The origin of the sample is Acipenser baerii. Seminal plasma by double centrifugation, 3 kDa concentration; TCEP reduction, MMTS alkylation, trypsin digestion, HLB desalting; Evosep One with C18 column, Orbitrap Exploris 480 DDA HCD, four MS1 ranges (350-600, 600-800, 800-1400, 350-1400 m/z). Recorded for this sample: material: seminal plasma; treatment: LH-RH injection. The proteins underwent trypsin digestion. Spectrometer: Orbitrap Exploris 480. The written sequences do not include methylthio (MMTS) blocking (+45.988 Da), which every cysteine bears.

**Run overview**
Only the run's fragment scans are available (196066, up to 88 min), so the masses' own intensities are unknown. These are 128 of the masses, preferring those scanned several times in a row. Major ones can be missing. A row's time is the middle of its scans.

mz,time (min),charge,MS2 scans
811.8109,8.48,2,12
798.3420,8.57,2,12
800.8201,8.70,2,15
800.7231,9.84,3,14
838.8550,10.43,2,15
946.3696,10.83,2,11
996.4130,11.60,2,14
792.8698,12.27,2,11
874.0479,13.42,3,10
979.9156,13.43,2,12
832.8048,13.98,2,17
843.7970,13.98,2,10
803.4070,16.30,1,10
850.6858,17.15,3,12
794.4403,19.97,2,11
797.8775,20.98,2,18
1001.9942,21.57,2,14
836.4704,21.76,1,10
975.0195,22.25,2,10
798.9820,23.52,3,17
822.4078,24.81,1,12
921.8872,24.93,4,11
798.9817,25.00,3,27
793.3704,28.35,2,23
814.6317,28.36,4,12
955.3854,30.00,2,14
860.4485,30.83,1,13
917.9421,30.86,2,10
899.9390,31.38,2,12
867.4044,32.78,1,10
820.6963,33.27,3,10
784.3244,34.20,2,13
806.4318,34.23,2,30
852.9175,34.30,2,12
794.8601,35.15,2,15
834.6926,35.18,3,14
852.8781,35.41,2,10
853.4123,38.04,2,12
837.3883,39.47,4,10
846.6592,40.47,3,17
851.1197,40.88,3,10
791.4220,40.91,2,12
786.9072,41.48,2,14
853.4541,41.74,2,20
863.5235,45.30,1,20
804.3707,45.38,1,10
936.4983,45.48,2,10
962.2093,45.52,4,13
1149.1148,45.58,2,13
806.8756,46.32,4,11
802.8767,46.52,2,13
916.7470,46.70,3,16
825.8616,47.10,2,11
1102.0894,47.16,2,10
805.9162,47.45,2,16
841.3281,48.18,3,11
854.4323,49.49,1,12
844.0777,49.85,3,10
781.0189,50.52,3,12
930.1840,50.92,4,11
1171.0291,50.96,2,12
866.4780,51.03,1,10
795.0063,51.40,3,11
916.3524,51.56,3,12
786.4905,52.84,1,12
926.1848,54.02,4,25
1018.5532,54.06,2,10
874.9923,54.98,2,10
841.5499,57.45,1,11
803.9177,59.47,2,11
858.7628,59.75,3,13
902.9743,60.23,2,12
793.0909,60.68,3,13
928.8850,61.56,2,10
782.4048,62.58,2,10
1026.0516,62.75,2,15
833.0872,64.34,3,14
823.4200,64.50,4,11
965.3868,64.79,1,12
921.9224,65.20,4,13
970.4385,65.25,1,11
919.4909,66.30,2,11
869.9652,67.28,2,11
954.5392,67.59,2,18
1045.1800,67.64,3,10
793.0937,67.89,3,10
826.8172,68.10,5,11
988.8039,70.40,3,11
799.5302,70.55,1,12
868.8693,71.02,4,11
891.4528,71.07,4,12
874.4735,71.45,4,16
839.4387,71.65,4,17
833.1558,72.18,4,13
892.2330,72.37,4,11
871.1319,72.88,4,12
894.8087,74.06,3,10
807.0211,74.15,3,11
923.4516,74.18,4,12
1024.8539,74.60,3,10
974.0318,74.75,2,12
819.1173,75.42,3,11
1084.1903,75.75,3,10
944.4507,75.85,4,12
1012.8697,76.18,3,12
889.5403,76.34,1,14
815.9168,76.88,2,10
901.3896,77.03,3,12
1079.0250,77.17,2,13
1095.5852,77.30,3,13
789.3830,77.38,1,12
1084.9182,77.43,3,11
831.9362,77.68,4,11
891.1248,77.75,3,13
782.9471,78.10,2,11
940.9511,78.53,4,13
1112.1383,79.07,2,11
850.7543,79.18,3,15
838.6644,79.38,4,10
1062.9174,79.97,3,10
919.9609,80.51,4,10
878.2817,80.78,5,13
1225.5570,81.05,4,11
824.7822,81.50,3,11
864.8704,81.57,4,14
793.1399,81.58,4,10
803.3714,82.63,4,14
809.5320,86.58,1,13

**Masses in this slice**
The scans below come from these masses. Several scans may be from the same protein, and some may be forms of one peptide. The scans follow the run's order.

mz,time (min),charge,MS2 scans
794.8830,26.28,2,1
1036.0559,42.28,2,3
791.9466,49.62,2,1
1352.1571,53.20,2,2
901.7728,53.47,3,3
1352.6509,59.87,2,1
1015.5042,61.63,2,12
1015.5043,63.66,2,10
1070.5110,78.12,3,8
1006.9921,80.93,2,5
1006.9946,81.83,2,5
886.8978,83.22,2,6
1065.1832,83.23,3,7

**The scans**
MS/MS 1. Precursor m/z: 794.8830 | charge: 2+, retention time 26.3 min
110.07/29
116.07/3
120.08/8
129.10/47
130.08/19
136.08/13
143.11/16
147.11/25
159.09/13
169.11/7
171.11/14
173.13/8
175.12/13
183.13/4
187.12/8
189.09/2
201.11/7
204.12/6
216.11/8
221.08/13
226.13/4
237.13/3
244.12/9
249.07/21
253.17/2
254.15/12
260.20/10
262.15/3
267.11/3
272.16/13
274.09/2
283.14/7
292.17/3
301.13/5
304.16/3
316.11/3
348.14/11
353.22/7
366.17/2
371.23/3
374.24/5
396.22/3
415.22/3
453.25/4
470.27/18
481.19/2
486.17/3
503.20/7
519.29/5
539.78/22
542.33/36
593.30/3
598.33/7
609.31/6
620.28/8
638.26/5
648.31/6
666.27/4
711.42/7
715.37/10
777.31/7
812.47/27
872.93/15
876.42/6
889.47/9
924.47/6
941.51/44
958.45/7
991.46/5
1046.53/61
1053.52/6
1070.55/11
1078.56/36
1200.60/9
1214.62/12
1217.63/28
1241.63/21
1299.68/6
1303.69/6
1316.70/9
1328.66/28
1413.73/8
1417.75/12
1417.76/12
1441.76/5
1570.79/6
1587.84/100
Putative peptide: CVVYHETIQPPTR
Probability: 0.99
Other possibilities: none
Assigned peaks:
  941.51 y8
  1078.56 y9
  110.07 H immonium
  812.47 y7
  539.78 y9^2
  249.07 b2
  1241.63 y10
  470.27 y4
  175.12 y1
  221.08 a2
  136.08 Y immonium
  348.14 b3
  777.31 b6
  598.33 y5
  711.42 y6
  648.31 b11-18^2
  924.47 y8-17
  453.25 y4-17

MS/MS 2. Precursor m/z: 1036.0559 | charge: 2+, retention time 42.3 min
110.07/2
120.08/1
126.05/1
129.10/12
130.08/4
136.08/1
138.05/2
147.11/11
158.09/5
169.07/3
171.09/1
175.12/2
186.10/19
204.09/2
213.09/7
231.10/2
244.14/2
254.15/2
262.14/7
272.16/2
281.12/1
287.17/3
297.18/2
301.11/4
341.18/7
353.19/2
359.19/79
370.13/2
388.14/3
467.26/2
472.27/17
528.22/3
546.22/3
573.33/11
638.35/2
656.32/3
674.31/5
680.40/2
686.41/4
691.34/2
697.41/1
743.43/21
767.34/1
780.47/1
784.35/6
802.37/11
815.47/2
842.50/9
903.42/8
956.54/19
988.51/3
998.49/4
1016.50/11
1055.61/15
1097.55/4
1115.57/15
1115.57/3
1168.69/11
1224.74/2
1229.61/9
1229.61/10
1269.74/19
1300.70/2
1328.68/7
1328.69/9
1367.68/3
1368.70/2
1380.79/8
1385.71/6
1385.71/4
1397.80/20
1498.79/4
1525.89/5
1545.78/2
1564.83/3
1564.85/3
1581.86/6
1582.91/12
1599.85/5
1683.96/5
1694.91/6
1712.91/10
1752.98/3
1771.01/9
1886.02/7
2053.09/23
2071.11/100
Putative peptide: NADSTGKQTLVNVGLTLPDK
Probability: 0.99
Other possibilities: none
Assigned peaks:
  2071.11 precursor
  359.19 y3
  743.43 y7
  1397.80 y13
  1269.74 y12
  956.54 y9
  472.27 y4
  1115.57 b11
  1055.61 y10
  1582.91 y15
  802.37 b8
  1016.50 b10
  573.33 y5
  147.11 y1
  1168.69 y11
  1712.91 b17
  1229.61 b12
  842.50 y8
  1771.01 y17
  1380.79 y13-17
  903.42 b9
  1328.68 b13
  213.09 int PD
  262.14 y2
  341.18 y3-18
  1886.02 y18
  1385.71 b14
  784.35 b8-18
  1694.91 b17-18
  158.09 a2
  1683.96 y16
  674.31 b7
  1525.89 y14
  1599.85 b16
  1498.79 b15
  998.49 b10-18
  301.11 b3
  686.41 y6
  1097.55 b11-18
  1367.68 b14-18
  388.14 b4
  1752.98 y17-18
  988.51 a10
  546.22 b6
  287.17 int TGK
  254.15 int GLT-18
  370.13 b4-18
  272.16 int GLT

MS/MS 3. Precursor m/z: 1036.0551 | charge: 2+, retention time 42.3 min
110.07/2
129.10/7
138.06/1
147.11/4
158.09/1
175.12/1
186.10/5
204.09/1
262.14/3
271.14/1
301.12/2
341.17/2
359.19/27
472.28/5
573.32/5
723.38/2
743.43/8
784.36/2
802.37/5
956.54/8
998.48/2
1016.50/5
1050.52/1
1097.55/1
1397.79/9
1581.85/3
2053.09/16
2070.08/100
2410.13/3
The same precursor as scan 2 and at about the same time. Shared peaks include scan 2's y1, y2, y3, y4, y5, y7, y9 and y13.
Putative peptide: NADSTGKQTLVNVGLTLPDK
Probability: 0.99
Other possibilities: none
Assigned peaks:
  359.19 y3
  1397.79 y13
  956.54 y9
  743.43 y7
  129.10 y1-18
  1016.50 b10
  472.28 y4
  573.32 y5
  802.37 b8
  147.11 y1
  262.14 y2
  784.36 b8-18
  301.12 b3
  998.48 b10-18
  1097.55 b11-18
  158.09 a2

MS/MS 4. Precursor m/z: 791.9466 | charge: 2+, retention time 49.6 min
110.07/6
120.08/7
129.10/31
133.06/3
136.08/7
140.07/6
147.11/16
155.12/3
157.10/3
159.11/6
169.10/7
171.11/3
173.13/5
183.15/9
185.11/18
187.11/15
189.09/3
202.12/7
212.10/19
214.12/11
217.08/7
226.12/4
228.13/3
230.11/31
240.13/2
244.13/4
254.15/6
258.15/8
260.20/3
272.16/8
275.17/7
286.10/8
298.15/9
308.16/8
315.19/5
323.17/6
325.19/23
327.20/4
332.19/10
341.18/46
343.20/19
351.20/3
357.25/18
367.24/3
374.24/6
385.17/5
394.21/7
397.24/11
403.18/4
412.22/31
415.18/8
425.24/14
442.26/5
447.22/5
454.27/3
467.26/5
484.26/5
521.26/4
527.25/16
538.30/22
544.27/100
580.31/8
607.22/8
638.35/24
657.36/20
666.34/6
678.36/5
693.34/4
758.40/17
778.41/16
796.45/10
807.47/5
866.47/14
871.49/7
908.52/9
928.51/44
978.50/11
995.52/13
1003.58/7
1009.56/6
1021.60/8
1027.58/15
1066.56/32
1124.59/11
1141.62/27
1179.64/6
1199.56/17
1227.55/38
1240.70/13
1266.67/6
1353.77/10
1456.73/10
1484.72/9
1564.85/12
Putative peptide: QTLVNVGLTLPDKAN
Probability: 0.99
Other possibilities: none
Assigned peaks:
  544.27 y5
  341.18 int PDK
  928.51 y9
  412.22 int PDKA
  230.11 b2
  1141.62 y11
  638.35 b6-17
  325.19 b3-18
  538.30 b5-18
  657.36 y6
  343.20 b3
  212.10 b2-18
  758.40 y7
  527.25 y5-17
  1027.58 y10
  425.24 b4-17
  1240.70 y12
  214.12 int VN
  1124.59 y11-17
  1353.77 y13
  332.19 y3
  908.52 b9-18
  272.16 int GLT
  1021.60 b10-18
  202.12 a2
  871.49 y8
  254.15 int GLT-18
  1009.56 y10-18
  447.22 y4
  807.47 b8-18
  442.26 b4
  327.20 int LVN
  244.13 int DK
  454.27 int LPDK
  133.06 y1
  157.10 int VG
  171.11 int GL

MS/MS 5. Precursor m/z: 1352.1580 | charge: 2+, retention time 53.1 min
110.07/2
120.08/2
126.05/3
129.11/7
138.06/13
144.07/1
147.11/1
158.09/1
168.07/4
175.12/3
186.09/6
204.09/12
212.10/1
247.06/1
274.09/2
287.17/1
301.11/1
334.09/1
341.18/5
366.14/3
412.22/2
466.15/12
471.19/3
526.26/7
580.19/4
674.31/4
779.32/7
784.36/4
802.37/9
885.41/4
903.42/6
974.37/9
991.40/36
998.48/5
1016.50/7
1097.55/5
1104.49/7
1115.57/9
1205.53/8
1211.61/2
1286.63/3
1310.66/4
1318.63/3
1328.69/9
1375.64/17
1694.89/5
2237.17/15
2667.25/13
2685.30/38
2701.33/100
Compared with scan 2, this peptide measures about 632.20 Da heavier. Recurring here: scan 2's b3, b7, b8, b9, b10, b11 and b13. Moved by the same mass: that scan's y1 to 779.32 (y7 here), y3 to 991.40 (y9 here), y4 to 1104.49 (y10 here), y5 to 1205.53 (y11 here), y6 to 1318.63 (y12 here).
Putative peptide: NADSTGKQTLVNVGLTLPDKANPCSN
Probability: 0.99
Other possibilities: none
Assigned peaks:
  991.40 y9
  1375.64 y13
  466.15 y4
  1328.69 b13
  1115.57 b11
  802.37 b8
  974.37 y9-17
  1205.53 y11
  526.26 int PDKAN
  1104.49 y10
  1016.50 b10
  779.32 y7
  903.42 b9
  998.48 b10-18
  341.18 int PDK
  1694.89 b17-18
  1097.55 b11-18
  784.36 b8-18
  580.19 y5
  1310.66 b13-18
  674.31 b7
  885.41 b9-18
  1318.63 y12
  1286.63 y25-17^2
  471.19 b5-18
  1211.61 b12-18
  412.22 int PDKA
  334.09 int PCS
  301.11 b3
  247.06 int PC
  287.17 int TGK
  212.10 int NP
  158.09 a2

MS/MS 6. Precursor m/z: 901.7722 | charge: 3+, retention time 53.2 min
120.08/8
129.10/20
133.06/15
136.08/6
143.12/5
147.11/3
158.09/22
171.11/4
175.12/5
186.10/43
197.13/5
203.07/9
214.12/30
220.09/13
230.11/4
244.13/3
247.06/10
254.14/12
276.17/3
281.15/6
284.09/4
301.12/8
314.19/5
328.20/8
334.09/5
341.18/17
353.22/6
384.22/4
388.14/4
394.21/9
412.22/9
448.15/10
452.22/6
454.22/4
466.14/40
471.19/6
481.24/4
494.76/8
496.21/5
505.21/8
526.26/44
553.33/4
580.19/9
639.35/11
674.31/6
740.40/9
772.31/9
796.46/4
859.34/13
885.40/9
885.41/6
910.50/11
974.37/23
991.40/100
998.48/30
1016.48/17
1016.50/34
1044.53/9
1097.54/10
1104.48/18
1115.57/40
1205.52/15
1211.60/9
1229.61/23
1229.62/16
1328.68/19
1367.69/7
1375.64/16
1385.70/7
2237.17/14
Same neutral mass as scan 5, in a different charge state and at about the same time. Recurring here: that scan's b11, b13, y4, y5, y9, y10, y11 and y13.
Putative peptide: NADSTGKQTLVNVGLTLPDKANPCSN
Probability: 0.99
Other possibilities: none
Assigned peaks:
  991.40 y9
  526.26 int PDKAN
  1115.57 b11
  466.14 y4
  1016.50 b10
  998.48 b10-18
  214.12 int VN
  974.37 y9-17
  1229.61 b12
  158.09 a2
  1328.68 b13
  1104.48 y10
  341.18 int PDK
  1375.64 y13
  133.06 y1
  1205.52 y11
  220.09 y2
  1097.54 b11-18
  247.06 int PC
  412.22 int PDKA
  203.07 y2-17
  580.19 y5
  1211.60 b12-18
  301.12 b3
  1385.70 b14
  1367.69 b14-18
  674.31 b7
  452.22 b9^2
  885.41 b9-18
  471.19 b5-18
  334.09 int PCS
  143.12 int GL-28
  314.19 int GKQ
  496.21 y9^2
  388.14 b4
  284.09 b3-17
  171.11 int GL
  384.22 int NVGL
  230.11 int QT
  244.13 int DK

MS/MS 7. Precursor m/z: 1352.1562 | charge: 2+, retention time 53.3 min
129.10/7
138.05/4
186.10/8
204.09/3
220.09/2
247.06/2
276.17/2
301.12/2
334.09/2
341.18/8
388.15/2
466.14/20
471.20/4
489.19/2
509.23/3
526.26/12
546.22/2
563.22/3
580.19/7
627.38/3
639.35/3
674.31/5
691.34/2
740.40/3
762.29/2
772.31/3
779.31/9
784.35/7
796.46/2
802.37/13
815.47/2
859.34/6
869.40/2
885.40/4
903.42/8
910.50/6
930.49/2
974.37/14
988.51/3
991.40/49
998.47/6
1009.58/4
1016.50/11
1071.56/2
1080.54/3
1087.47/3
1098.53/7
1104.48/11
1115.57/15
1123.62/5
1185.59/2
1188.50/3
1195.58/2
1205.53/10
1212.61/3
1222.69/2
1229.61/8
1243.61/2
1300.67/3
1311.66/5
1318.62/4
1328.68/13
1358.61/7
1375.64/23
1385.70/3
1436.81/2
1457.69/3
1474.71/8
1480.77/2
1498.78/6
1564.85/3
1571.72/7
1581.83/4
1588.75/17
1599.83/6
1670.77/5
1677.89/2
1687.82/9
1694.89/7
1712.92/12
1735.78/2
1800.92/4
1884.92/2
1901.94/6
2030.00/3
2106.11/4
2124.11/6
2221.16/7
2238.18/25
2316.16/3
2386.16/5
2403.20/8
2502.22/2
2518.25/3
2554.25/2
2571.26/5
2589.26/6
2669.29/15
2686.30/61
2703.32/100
Same neutral mass as scan 6, at another charge and at about the same time. The peaks in common include scan 6's b14, y2, y4, y5, y9, y10, y11 and y13.
Putative peptide: NADSTGKQTLVNVGLTLPDKANPCSN
Probability: 0.99
Other possibilities: none
Assigned peaks:
  2703.32 precursor
  991.40 y9
  2238.18 b22
  1375.64 y13
  466.14 y4
  1588.75 y15
  1115.57 b11
  974.37 y9-17
  802.37 b8
  1328.68 b13
  526.26 int PDKAN
  1712.92 b17
  1104.48 y10
  1016.50 b10
  1205.53 y11
  779.31 y7
  1687.82 y16
  341.18 int PDK
  1229.61 b12
  1474.71 y14
  2403.20 y23
  903.42 b9
  2221.16 b22-17
  580.19 y5
  1571.72 y15-17
  1358.61 y13-17
  784.35 b8-18
  1694.89 b17-18
  2124.11 b21
  1498.78 b15
  1901.94 y18
  1599.83 b16
  2589.26 y25
  2386.16 y23-17
  1311.66 b13-17
  674.31 b7
  2571.26 b25
  1670.77 y16-17
  885.40 b9-18
  1581.83 b16-18
  1318.62 y12
  2106.11 b21-18
  1800.92 y17
  2518.25 y24
  1457.69 y14-17
  1188.50 y11-17
  2030.00 y19
  1385.70 b14
  2316.16 y22
  2554.25 b25-17
  247.06 int PC
  388.15 b4
  301.12 b3
  334.09 int PCS
  220.09 y2
  1884.92 y18-17
  546.22 b6
  762.29 y7-17
  1480.77 b15-18
  489.19 b5

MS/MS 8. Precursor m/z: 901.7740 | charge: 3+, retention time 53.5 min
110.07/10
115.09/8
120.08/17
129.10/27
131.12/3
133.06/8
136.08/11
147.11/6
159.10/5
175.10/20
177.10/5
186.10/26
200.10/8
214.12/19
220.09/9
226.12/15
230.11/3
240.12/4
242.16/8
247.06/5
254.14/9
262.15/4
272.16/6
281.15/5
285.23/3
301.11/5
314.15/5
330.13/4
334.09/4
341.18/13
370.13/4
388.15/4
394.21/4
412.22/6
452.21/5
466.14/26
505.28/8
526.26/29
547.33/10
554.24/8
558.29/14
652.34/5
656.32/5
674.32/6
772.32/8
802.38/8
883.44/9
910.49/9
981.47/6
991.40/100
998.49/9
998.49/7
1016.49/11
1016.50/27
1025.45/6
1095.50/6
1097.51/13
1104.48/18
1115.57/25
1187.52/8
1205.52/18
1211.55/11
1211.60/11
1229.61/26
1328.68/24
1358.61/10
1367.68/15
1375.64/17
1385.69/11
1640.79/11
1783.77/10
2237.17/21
Same neutral mass as scan 5, at another charge and at about the same time. Recurring here: that scan's b10, b11, b13, y4, y9, y10, y11 and y13.
Putative peptide: NADSTGKQTLVNVGLTLPDKANPCSN
Probability: 0.99
Other possibilities: none
Assigned peaks:
  991.40 y9
  526.26 int PDKAN
  1016.50 b10
  466.14 y4
  1229.61 b12
  1115.57 b11
  1328.68 b13
  1104.48 y10
  1205.52 y11
  1375.64 y13
  1367.68 b14-18
  558.29 b11^2
  341.18 int PDK
  1385.69 b14
  1211.60 b12-18
  1358.61 y13-17
  220.09 y2
  802.38 b8
  133.06 y1
  1187.52 y11-18
  998.49 b10-18
  272.16 int GLT
  674.32 b7
  412.22 int PDKA
  301.11 b3
  656.32 b13-17^2
  247.06 int PC
  452.21 b9^2
  388.15 b4
  334.09 int PCS
  230.11 int QT

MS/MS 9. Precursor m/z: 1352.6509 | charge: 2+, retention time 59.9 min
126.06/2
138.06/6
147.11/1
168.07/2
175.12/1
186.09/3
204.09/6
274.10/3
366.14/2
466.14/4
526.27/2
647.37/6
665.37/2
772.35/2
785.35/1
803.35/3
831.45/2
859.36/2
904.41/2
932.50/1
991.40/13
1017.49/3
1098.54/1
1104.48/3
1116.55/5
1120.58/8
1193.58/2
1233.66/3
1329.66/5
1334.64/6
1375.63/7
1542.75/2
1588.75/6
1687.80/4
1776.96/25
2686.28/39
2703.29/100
Against scan 5, this peptide measures about 0.99 Da heavier. Recurring here: scan 5's y4, y9, y10 and y13. Moved by the same mass: scan 5's b8 to 803.35, b9 to 904.41, b10 to 1017.49, b11 to 1116.55, b13 to 1329.66.
Putative peptide: NADSTGKQ[Deamidated]TLVNVGLTLPDKANPCSN
Probability: 0.65
Other possibilities: N[Deamidated]ADSTGKQTLVNVGLTLPDKANPCSN - 0.20
The fragments leave the site open.
Assigned peaks for the leading candidate:
  991.40 y9
  1375.63 y13
  1588.75 y15
  1116.55 b11
  1329.66 b13
  1687.80 y16
  466.14 y4
  803.35 b8
  1104.48 y10
  1017.49 b10
  186.09 b2
  904.41 b9
  1193.58 y23-18^2
  1098.54 b11-18
  785.35 b8-18

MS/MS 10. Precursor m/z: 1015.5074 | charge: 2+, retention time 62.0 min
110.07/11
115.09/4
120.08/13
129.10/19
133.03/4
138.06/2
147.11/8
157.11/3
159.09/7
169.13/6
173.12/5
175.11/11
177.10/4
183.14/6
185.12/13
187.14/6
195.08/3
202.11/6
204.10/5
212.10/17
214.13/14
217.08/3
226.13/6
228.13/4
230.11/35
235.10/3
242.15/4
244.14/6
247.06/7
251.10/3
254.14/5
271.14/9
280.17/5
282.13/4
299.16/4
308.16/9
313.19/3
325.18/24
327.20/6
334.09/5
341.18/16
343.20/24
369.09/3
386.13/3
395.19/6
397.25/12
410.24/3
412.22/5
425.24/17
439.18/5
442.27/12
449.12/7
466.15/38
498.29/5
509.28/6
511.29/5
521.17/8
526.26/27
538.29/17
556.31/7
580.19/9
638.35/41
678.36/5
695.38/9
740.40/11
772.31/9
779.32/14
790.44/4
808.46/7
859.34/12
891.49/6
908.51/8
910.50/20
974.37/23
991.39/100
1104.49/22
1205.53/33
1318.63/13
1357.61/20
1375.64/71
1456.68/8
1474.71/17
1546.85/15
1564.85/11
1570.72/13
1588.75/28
Against scan 4, the neutral mass is about 447.12 Da heavier. Shared peaks include scan 4's b2, b3 and b4. Shifted by that mass: scan 4's y1 to 580.19 (y5 here), y3 to 779.32 (y7 here), y5 to 991.39 (y9 here), y6 to 1104.49 (y10 here), y7 to 1205.53 (y11 here).
Putative peptide: QTLVNVGLTLPDKANPCSN
Probability: 0.99
Other possibilities: none
Assigned peaks:
  991.39 y9
  1375.64 y13
  638.35 b6-17
  466.15 y4
  230.11 b2
  1205.53 y11
  1588.75 y15
  526.26 int PDKAN
  343.20 b3
  325.18 b3-18
  974.37 y9-17
  1104.49 y10
  1357.61 y13-18
  538.29 b5-18
  1474.71 y14
  212.10 b2-18
  425.24 b4-17
  341.18 int PDK
  1546.85 b15-18
  779.32 y7
  1570.72 y15-18
  1318.63 y12
  442.27 b4
  695.38 b7-17
  580.19 y5
  908.51 b9-18
  1456.68 y14-18
  556.31 b5
  808.46 b8-17
  449.12 y4-17
  247.06 int PC
  327.20 int LVN
  334.09 int PCS
  412.22 int PDKA
  369.09 y3
  313.19 int VNV

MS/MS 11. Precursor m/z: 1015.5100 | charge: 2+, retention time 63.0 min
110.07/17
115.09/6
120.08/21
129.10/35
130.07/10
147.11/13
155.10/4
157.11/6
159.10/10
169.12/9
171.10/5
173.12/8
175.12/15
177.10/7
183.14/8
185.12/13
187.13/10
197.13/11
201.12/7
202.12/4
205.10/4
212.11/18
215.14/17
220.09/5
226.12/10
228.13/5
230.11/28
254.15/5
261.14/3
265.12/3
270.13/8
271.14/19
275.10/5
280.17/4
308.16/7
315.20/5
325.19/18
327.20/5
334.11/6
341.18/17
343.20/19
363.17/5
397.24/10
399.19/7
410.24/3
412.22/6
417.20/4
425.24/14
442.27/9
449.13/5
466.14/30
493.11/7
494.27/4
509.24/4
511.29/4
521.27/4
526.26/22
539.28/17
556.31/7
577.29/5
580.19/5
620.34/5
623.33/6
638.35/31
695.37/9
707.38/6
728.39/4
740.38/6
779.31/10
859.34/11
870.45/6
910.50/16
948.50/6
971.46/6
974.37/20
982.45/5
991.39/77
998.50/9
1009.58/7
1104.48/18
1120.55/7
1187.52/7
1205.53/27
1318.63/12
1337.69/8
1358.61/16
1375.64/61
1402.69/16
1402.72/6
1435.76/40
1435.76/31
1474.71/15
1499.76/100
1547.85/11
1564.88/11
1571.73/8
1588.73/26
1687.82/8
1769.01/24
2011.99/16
Same precursor as scan 10. Shared peaks include that scan's y5, y9, y10, y11, y12, y13, y14 and y15.
Putative peptide: QTLVNVGLTLPDKANPCSN
Probability: 0.99
Other possibilities: none
Assigned peaks:
  991.39 y9
  1375.64 y13
  638.35 b6-17
  466.14 y4
  230.11 b2
  1205.53 y11
  1588.73 y15
  526.26 int PDKAN
  974.37 y9-17
  343.20 b3
  1104.48 y10
  325.19 b3-18
  539.28 b5-17
  341.18 int PDK
  215.14 int TL
  1358.61 y13-17
  1474.71 y14
  425.24 b4-17
  1318.63 y12
  1564.88 b15
  1547.85 b15-17
  695.37 b7-17
  442.27 b4
  1687.82 y16
  1571.73 y15-17
  556.31 b5
  1187.52 y11-18
  412.22 int PDKA
  327.20 int LVN
  580.19 y5
  315.20 a3
  220.09 y2
  202.12 a2

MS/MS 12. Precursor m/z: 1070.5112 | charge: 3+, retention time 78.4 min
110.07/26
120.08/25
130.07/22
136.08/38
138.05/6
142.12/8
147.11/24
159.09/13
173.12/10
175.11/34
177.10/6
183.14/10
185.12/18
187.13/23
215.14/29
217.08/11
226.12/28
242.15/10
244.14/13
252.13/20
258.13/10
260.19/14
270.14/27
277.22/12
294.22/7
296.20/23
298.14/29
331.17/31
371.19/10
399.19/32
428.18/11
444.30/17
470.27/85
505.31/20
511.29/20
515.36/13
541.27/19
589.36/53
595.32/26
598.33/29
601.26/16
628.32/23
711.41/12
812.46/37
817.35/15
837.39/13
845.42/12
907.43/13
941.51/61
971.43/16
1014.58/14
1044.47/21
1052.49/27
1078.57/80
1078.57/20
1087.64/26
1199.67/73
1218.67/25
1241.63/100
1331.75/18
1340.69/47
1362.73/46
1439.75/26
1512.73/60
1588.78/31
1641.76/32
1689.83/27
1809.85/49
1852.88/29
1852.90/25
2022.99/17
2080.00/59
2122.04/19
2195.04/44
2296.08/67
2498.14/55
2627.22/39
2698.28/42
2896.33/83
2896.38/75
Compared with scan 1, the neutral mass is about 1620.76 Da heavier. Recurring here: that scan's y4, y5, y6, y7, y8, y9 and y10.
Putative peptide: LTVPTAEW[Oxidation]TDGGIYTCVVYHETIQPPTR
Probability: 0.75
Other possibilities: LTVP[Oxidation]TAEWTDGGIYTCVVYHETIQPPTR - 0.10
The fragments leave the site open.
Assigned peaks for the leading candidate:
  1241.63 y10
  470.27 y4
  2896.33 y25
  1078.57 y9
  2296.08 y20
  941.51 y8
  2080.00 y18
  2498.14 y21
  1340.69 y11
  2195.04 y19
  2698.28 y23
  2627.22 y22
  136.08 Y immonium
  812.46 y7
  399.19 int PTAE
  1588.78 y13
  598.33 y5
  215.14 b2
  1852.88 y15
  1689.83 y14
  110.07 H immonium
  1439.75 y12
  296.20 b3-18
  2022.99 y17
  601.26 int PTAEW[Oxidation]
  711.41 y6
  845.42 y14^2
  217.08 int TD
  242.15 int IQ

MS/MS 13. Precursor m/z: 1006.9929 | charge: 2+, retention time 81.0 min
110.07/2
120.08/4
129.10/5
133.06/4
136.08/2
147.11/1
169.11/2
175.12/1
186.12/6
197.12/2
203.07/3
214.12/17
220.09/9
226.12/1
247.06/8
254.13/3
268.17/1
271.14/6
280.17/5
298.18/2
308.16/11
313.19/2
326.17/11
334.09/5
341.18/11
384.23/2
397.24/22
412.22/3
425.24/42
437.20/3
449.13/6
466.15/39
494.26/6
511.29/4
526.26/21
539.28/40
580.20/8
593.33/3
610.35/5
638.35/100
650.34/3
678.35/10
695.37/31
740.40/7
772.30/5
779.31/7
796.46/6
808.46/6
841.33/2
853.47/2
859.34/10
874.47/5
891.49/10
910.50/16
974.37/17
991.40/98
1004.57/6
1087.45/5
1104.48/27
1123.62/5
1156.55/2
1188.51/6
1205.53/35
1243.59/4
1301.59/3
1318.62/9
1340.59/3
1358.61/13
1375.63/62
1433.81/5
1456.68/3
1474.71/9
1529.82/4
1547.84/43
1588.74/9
Relative to scan 10, the neutral mass is about 17.03 Da lighter. Shared peaks include that scan's y7, y9, y10, y11, y12, y13, y14 and y15. Shifted by that mass: scan 10's b3 to 326.17, b4 to 425.24, b5 to 539.28.
Putative peptide: [Gln->pyro-Glu]-QTLVNVGLTLPDKANPCSN
Probability: 0.99
Other possibilities: none
Assigned peaks:
  638.35 b6
  991.40 y9
  1375.63 y13
  1547.84 b15
  425.24 b4
  539.28 b5
  466.15 y4
  1205.53 y11
  695.37 b7
  1104.48 y10
  397.24 a4
  526.26 int PDKAN
  974.37 y9-17
  214.12 int VN
  1358.61 y13-17
  308.16 b3-18
  341.18 int PDK
  326.17 b3
  891.49 b9-18
  678.35 b7-17
  1474.71 y14
  1318.62 y12
  1588.74 y15
  220.09 y2
  247.06 int PC
  779.31 y7
  1004.57 b10-18
  1188.51 y11-17
  271.14 int NVG
  808.46 b8
  334.09 int PCS
  1433.81 b14
  1087.45 y10-17
  610.35 a6
  1529.82 b15-18
  511.29 a5
  133.06 y1
  1456.68 y14-18
  1301.59 y12-17
  203.07 y2-17
  384.23 int NVGL
  313.19 int VNV
  298.18 a3

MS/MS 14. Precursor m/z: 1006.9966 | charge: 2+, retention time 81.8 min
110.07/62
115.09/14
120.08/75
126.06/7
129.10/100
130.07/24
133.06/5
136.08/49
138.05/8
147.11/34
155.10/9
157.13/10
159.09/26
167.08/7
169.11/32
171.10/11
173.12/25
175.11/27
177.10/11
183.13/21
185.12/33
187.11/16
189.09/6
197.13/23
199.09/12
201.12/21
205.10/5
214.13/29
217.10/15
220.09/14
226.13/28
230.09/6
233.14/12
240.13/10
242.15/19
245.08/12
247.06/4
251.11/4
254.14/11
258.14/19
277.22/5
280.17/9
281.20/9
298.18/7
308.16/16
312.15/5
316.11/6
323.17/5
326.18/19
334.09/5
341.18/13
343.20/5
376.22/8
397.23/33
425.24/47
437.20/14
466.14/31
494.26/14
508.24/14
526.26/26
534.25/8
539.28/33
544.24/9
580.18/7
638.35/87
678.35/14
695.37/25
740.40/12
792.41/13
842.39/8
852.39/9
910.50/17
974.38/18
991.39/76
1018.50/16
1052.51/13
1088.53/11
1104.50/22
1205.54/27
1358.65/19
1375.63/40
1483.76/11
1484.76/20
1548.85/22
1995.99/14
Same precursor as scan 13. Shared peaks include scan 13's b7, y1, y2, y4, y9, y10, y11 and y13.
Putative peptide: [Gln->pyro-Glu]-QTLVNVGLTLPDKANPCSN
Probability: 0.99
Other possibilities: none
Assigned peaks:
  638.35 b6
  991.39 y9
  425.24 b4
  1375.63 y13
  539.28 b5
  466.14 y4
  1205.54 y11
  526.26 int PDKAN
  695.37 b7
  1104.50 y10
  326.18 b3
  974.38 y9-17
  308.16 b3-18
  220.09 y2
  678.35 b7-17
  341.18 int PDK
  580.18 y5
  298.18 a3
  334.09 int PCS
  133.06 y1

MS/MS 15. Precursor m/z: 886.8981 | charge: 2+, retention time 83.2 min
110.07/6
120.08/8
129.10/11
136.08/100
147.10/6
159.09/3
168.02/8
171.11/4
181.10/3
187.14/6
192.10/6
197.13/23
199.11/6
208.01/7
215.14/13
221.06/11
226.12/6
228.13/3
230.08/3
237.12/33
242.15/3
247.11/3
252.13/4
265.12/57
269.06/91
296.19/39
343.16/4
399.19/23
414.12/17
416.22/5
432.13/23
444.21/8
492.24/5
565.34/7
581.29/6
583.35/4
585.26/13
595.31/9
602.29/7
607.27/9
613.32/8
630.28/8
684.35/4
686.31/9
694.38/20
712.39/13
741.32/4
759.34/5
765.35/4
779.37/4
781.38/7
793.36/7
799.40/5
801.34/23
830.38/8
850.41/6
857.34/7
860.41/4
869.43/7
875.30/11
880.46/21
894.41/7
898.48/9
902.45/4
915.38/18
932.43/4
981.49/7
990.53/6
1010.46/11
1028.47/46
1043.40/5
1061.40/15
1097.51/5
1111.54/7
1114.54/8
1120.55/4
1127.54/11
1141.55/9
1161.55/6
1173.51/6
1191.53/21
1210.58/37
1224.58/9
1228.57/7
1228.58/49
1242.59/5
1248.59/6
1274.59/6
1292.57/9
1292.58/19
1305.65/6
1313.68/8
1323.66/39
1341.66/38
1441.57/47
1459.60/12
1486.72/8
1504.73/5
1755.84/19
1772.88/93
Putative peptide: LTVPTAEWTDGGIYTC
Probability: 0.99
Other possibilities: none
Assigned peaks:
  136.08 Y immonium
  269.06 y2
  265.12 int YT
  1228.58 b12
  1441.57 y13-18
  296.19 b3-18
  1323.66 b13-18
  1341.66 b13
  1210.58 b12-18
  237.12 int YT-28
  432.13 y3
  197.13 b2-18
  399.19 int PTAE
  880.46 b8-18
  694.38 b7-18
  414.12 y3-18
  1061.40 y9
  585.26 int PTAEW
  215.14 b2
  712.39 b7
  1459.60 y13
  686.31 int PTAEWT
  898.48 b8
  1486.72 b14-18
  1313.68 a13
  168.02 y1
  1114.54 b10
  981.49 b9-18
  565.34 b6-18
  187.14 a2
  199.11 int PT
  1043.40 y9-18
  1504.73 b14
  343.16 int DGGI
  583.35 b6
  171.11 int GI
  228.13 int GGI
  230.08 int DGG
  247.11 int YT-18
  181.10 int PT-18
  159.09 W immonium

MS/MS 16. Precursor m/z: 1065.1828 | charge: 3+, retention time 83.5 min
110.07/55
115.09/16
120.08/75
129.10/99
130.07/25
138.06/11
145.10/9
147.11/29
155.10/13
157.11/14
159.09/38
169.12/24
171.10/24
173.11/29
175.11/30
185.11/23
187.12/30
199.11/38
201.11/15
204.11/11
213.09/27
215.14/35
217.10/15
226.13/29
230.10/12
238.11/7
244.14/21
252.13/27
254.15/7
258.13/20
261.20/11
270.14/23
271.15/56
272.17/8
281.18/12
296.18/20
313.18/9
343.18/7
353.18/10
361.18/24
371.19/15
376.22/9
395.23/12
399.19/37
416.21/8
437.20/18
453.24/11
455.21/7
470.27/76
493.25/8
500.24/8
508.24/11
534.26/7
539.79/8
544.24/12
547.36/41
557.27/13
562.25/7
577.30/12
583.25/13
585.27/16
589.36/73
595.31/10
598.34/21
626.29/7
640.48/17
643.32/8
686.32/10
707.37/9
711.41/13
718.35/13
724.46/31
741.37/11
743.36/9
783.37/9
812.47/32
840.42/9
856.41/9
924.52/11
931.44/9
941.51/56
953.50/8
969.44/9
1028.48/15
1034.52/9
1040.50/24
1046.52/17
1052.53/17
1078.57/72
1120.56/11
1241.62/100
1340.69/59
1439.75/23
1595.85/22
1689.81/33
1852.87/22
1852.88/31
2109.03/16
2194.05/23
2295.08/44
Compared with scan 15, this peptide measures about 1420.74 Da heavier. The peaks in common include that scan's b2. Moved by the same mass: scan 15's y2 to 1689.81 (y14 here), y3 to 1852.87 (y15 here).
Putative peptide: LTVPTAEWTDGGIYTCVVYHETIQPPTR
Probability: 0.90
Other possibilities: none
Assigned peaks:
  1241.62 y10
  470.27 y4
  1078.57 y9
  1340.69 y11
  941.51 y8
  110.07 H immonium
  159.09 W immonium
  399.19 int PTAE
  215.14 b2
  1689.81 y14
  812.47 y7
  1040.50 y18^2
  1439.75 y12
  270.14 int PTA
  1852.87 y15
  598.34 y5
  585.27 int PTAEW
  711.41 y6
  453.24 y4-17
  539.79 y9^2

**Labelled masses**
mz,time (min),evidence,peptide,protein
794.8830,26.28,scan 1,CVVYHETIQPPTR,Ig mu chain C region (A0A444V141)
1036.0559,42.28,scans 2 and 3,NADSTGKQTLVNVGLTLPDK,Ig mu chain C region (A0A444V141)
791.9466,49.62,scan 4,QTLVNVGLTLPDKAN,Ig mu chain C region (A0A444V141)
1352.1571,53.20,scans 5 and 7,NADSTGKQTLVNVGLTLPDKANPCSN,Ig mu chain C region (A0A444V141)
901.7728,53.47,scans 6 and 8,NADSTGKQTLVNVGLTLPDKANPCSN,Ig mu chain C region (A0A444V141)
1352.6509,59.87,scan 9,NADSTGKQ[Deamidated]TLVNVGLTLPDKANPCSN (site uncertain),Ig mu chain C region (A0A444V141)
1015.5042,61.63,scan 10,QTLVNVGLTLPDKANPCSN,Ig mu chain C region (A0A444V141)
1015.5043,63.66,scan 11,QTLVNVGLTLPDKANPCSN,Ig mu chain C region (A0A444V141)
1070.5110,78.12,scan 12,LTVPTAEW[Oxidation]TDGGIYTCVVYHETIQPPTR (site uncertain),Ig mu chain C region (A0A444V141)
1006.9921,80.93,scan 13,[Gln->pyro-Glu]-QTLVNVGLTLPDKANPCSN,Ig mu chain C region (A0A444V141)
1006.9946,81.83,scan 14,[Gln->pyro-Glu]-QTLVNVGLTLPDKANPCSN,Ig mu chain C region (A0A444V141)
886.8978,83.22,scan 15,LTVPTAEWTDGGIYTC,Ig mu chain C region (A0A444V141)
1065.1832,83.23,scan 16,LTVPTAEWTDGGIYTCVVYHETIQPPTR,Ig mu chain C region (A0A444V141)

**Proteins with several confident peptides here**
- Scans 1, 2, 3, 4, 5, 6, 7, 8, 9, 10, 11, 12, 13, 14, 15 and 16: 7 peptides of Ig mu chain C region (EOD39_18403, A0A444V141, Acipenser ruthenus). These scans cover residues 188-215 and 220-245 of its 245 residues.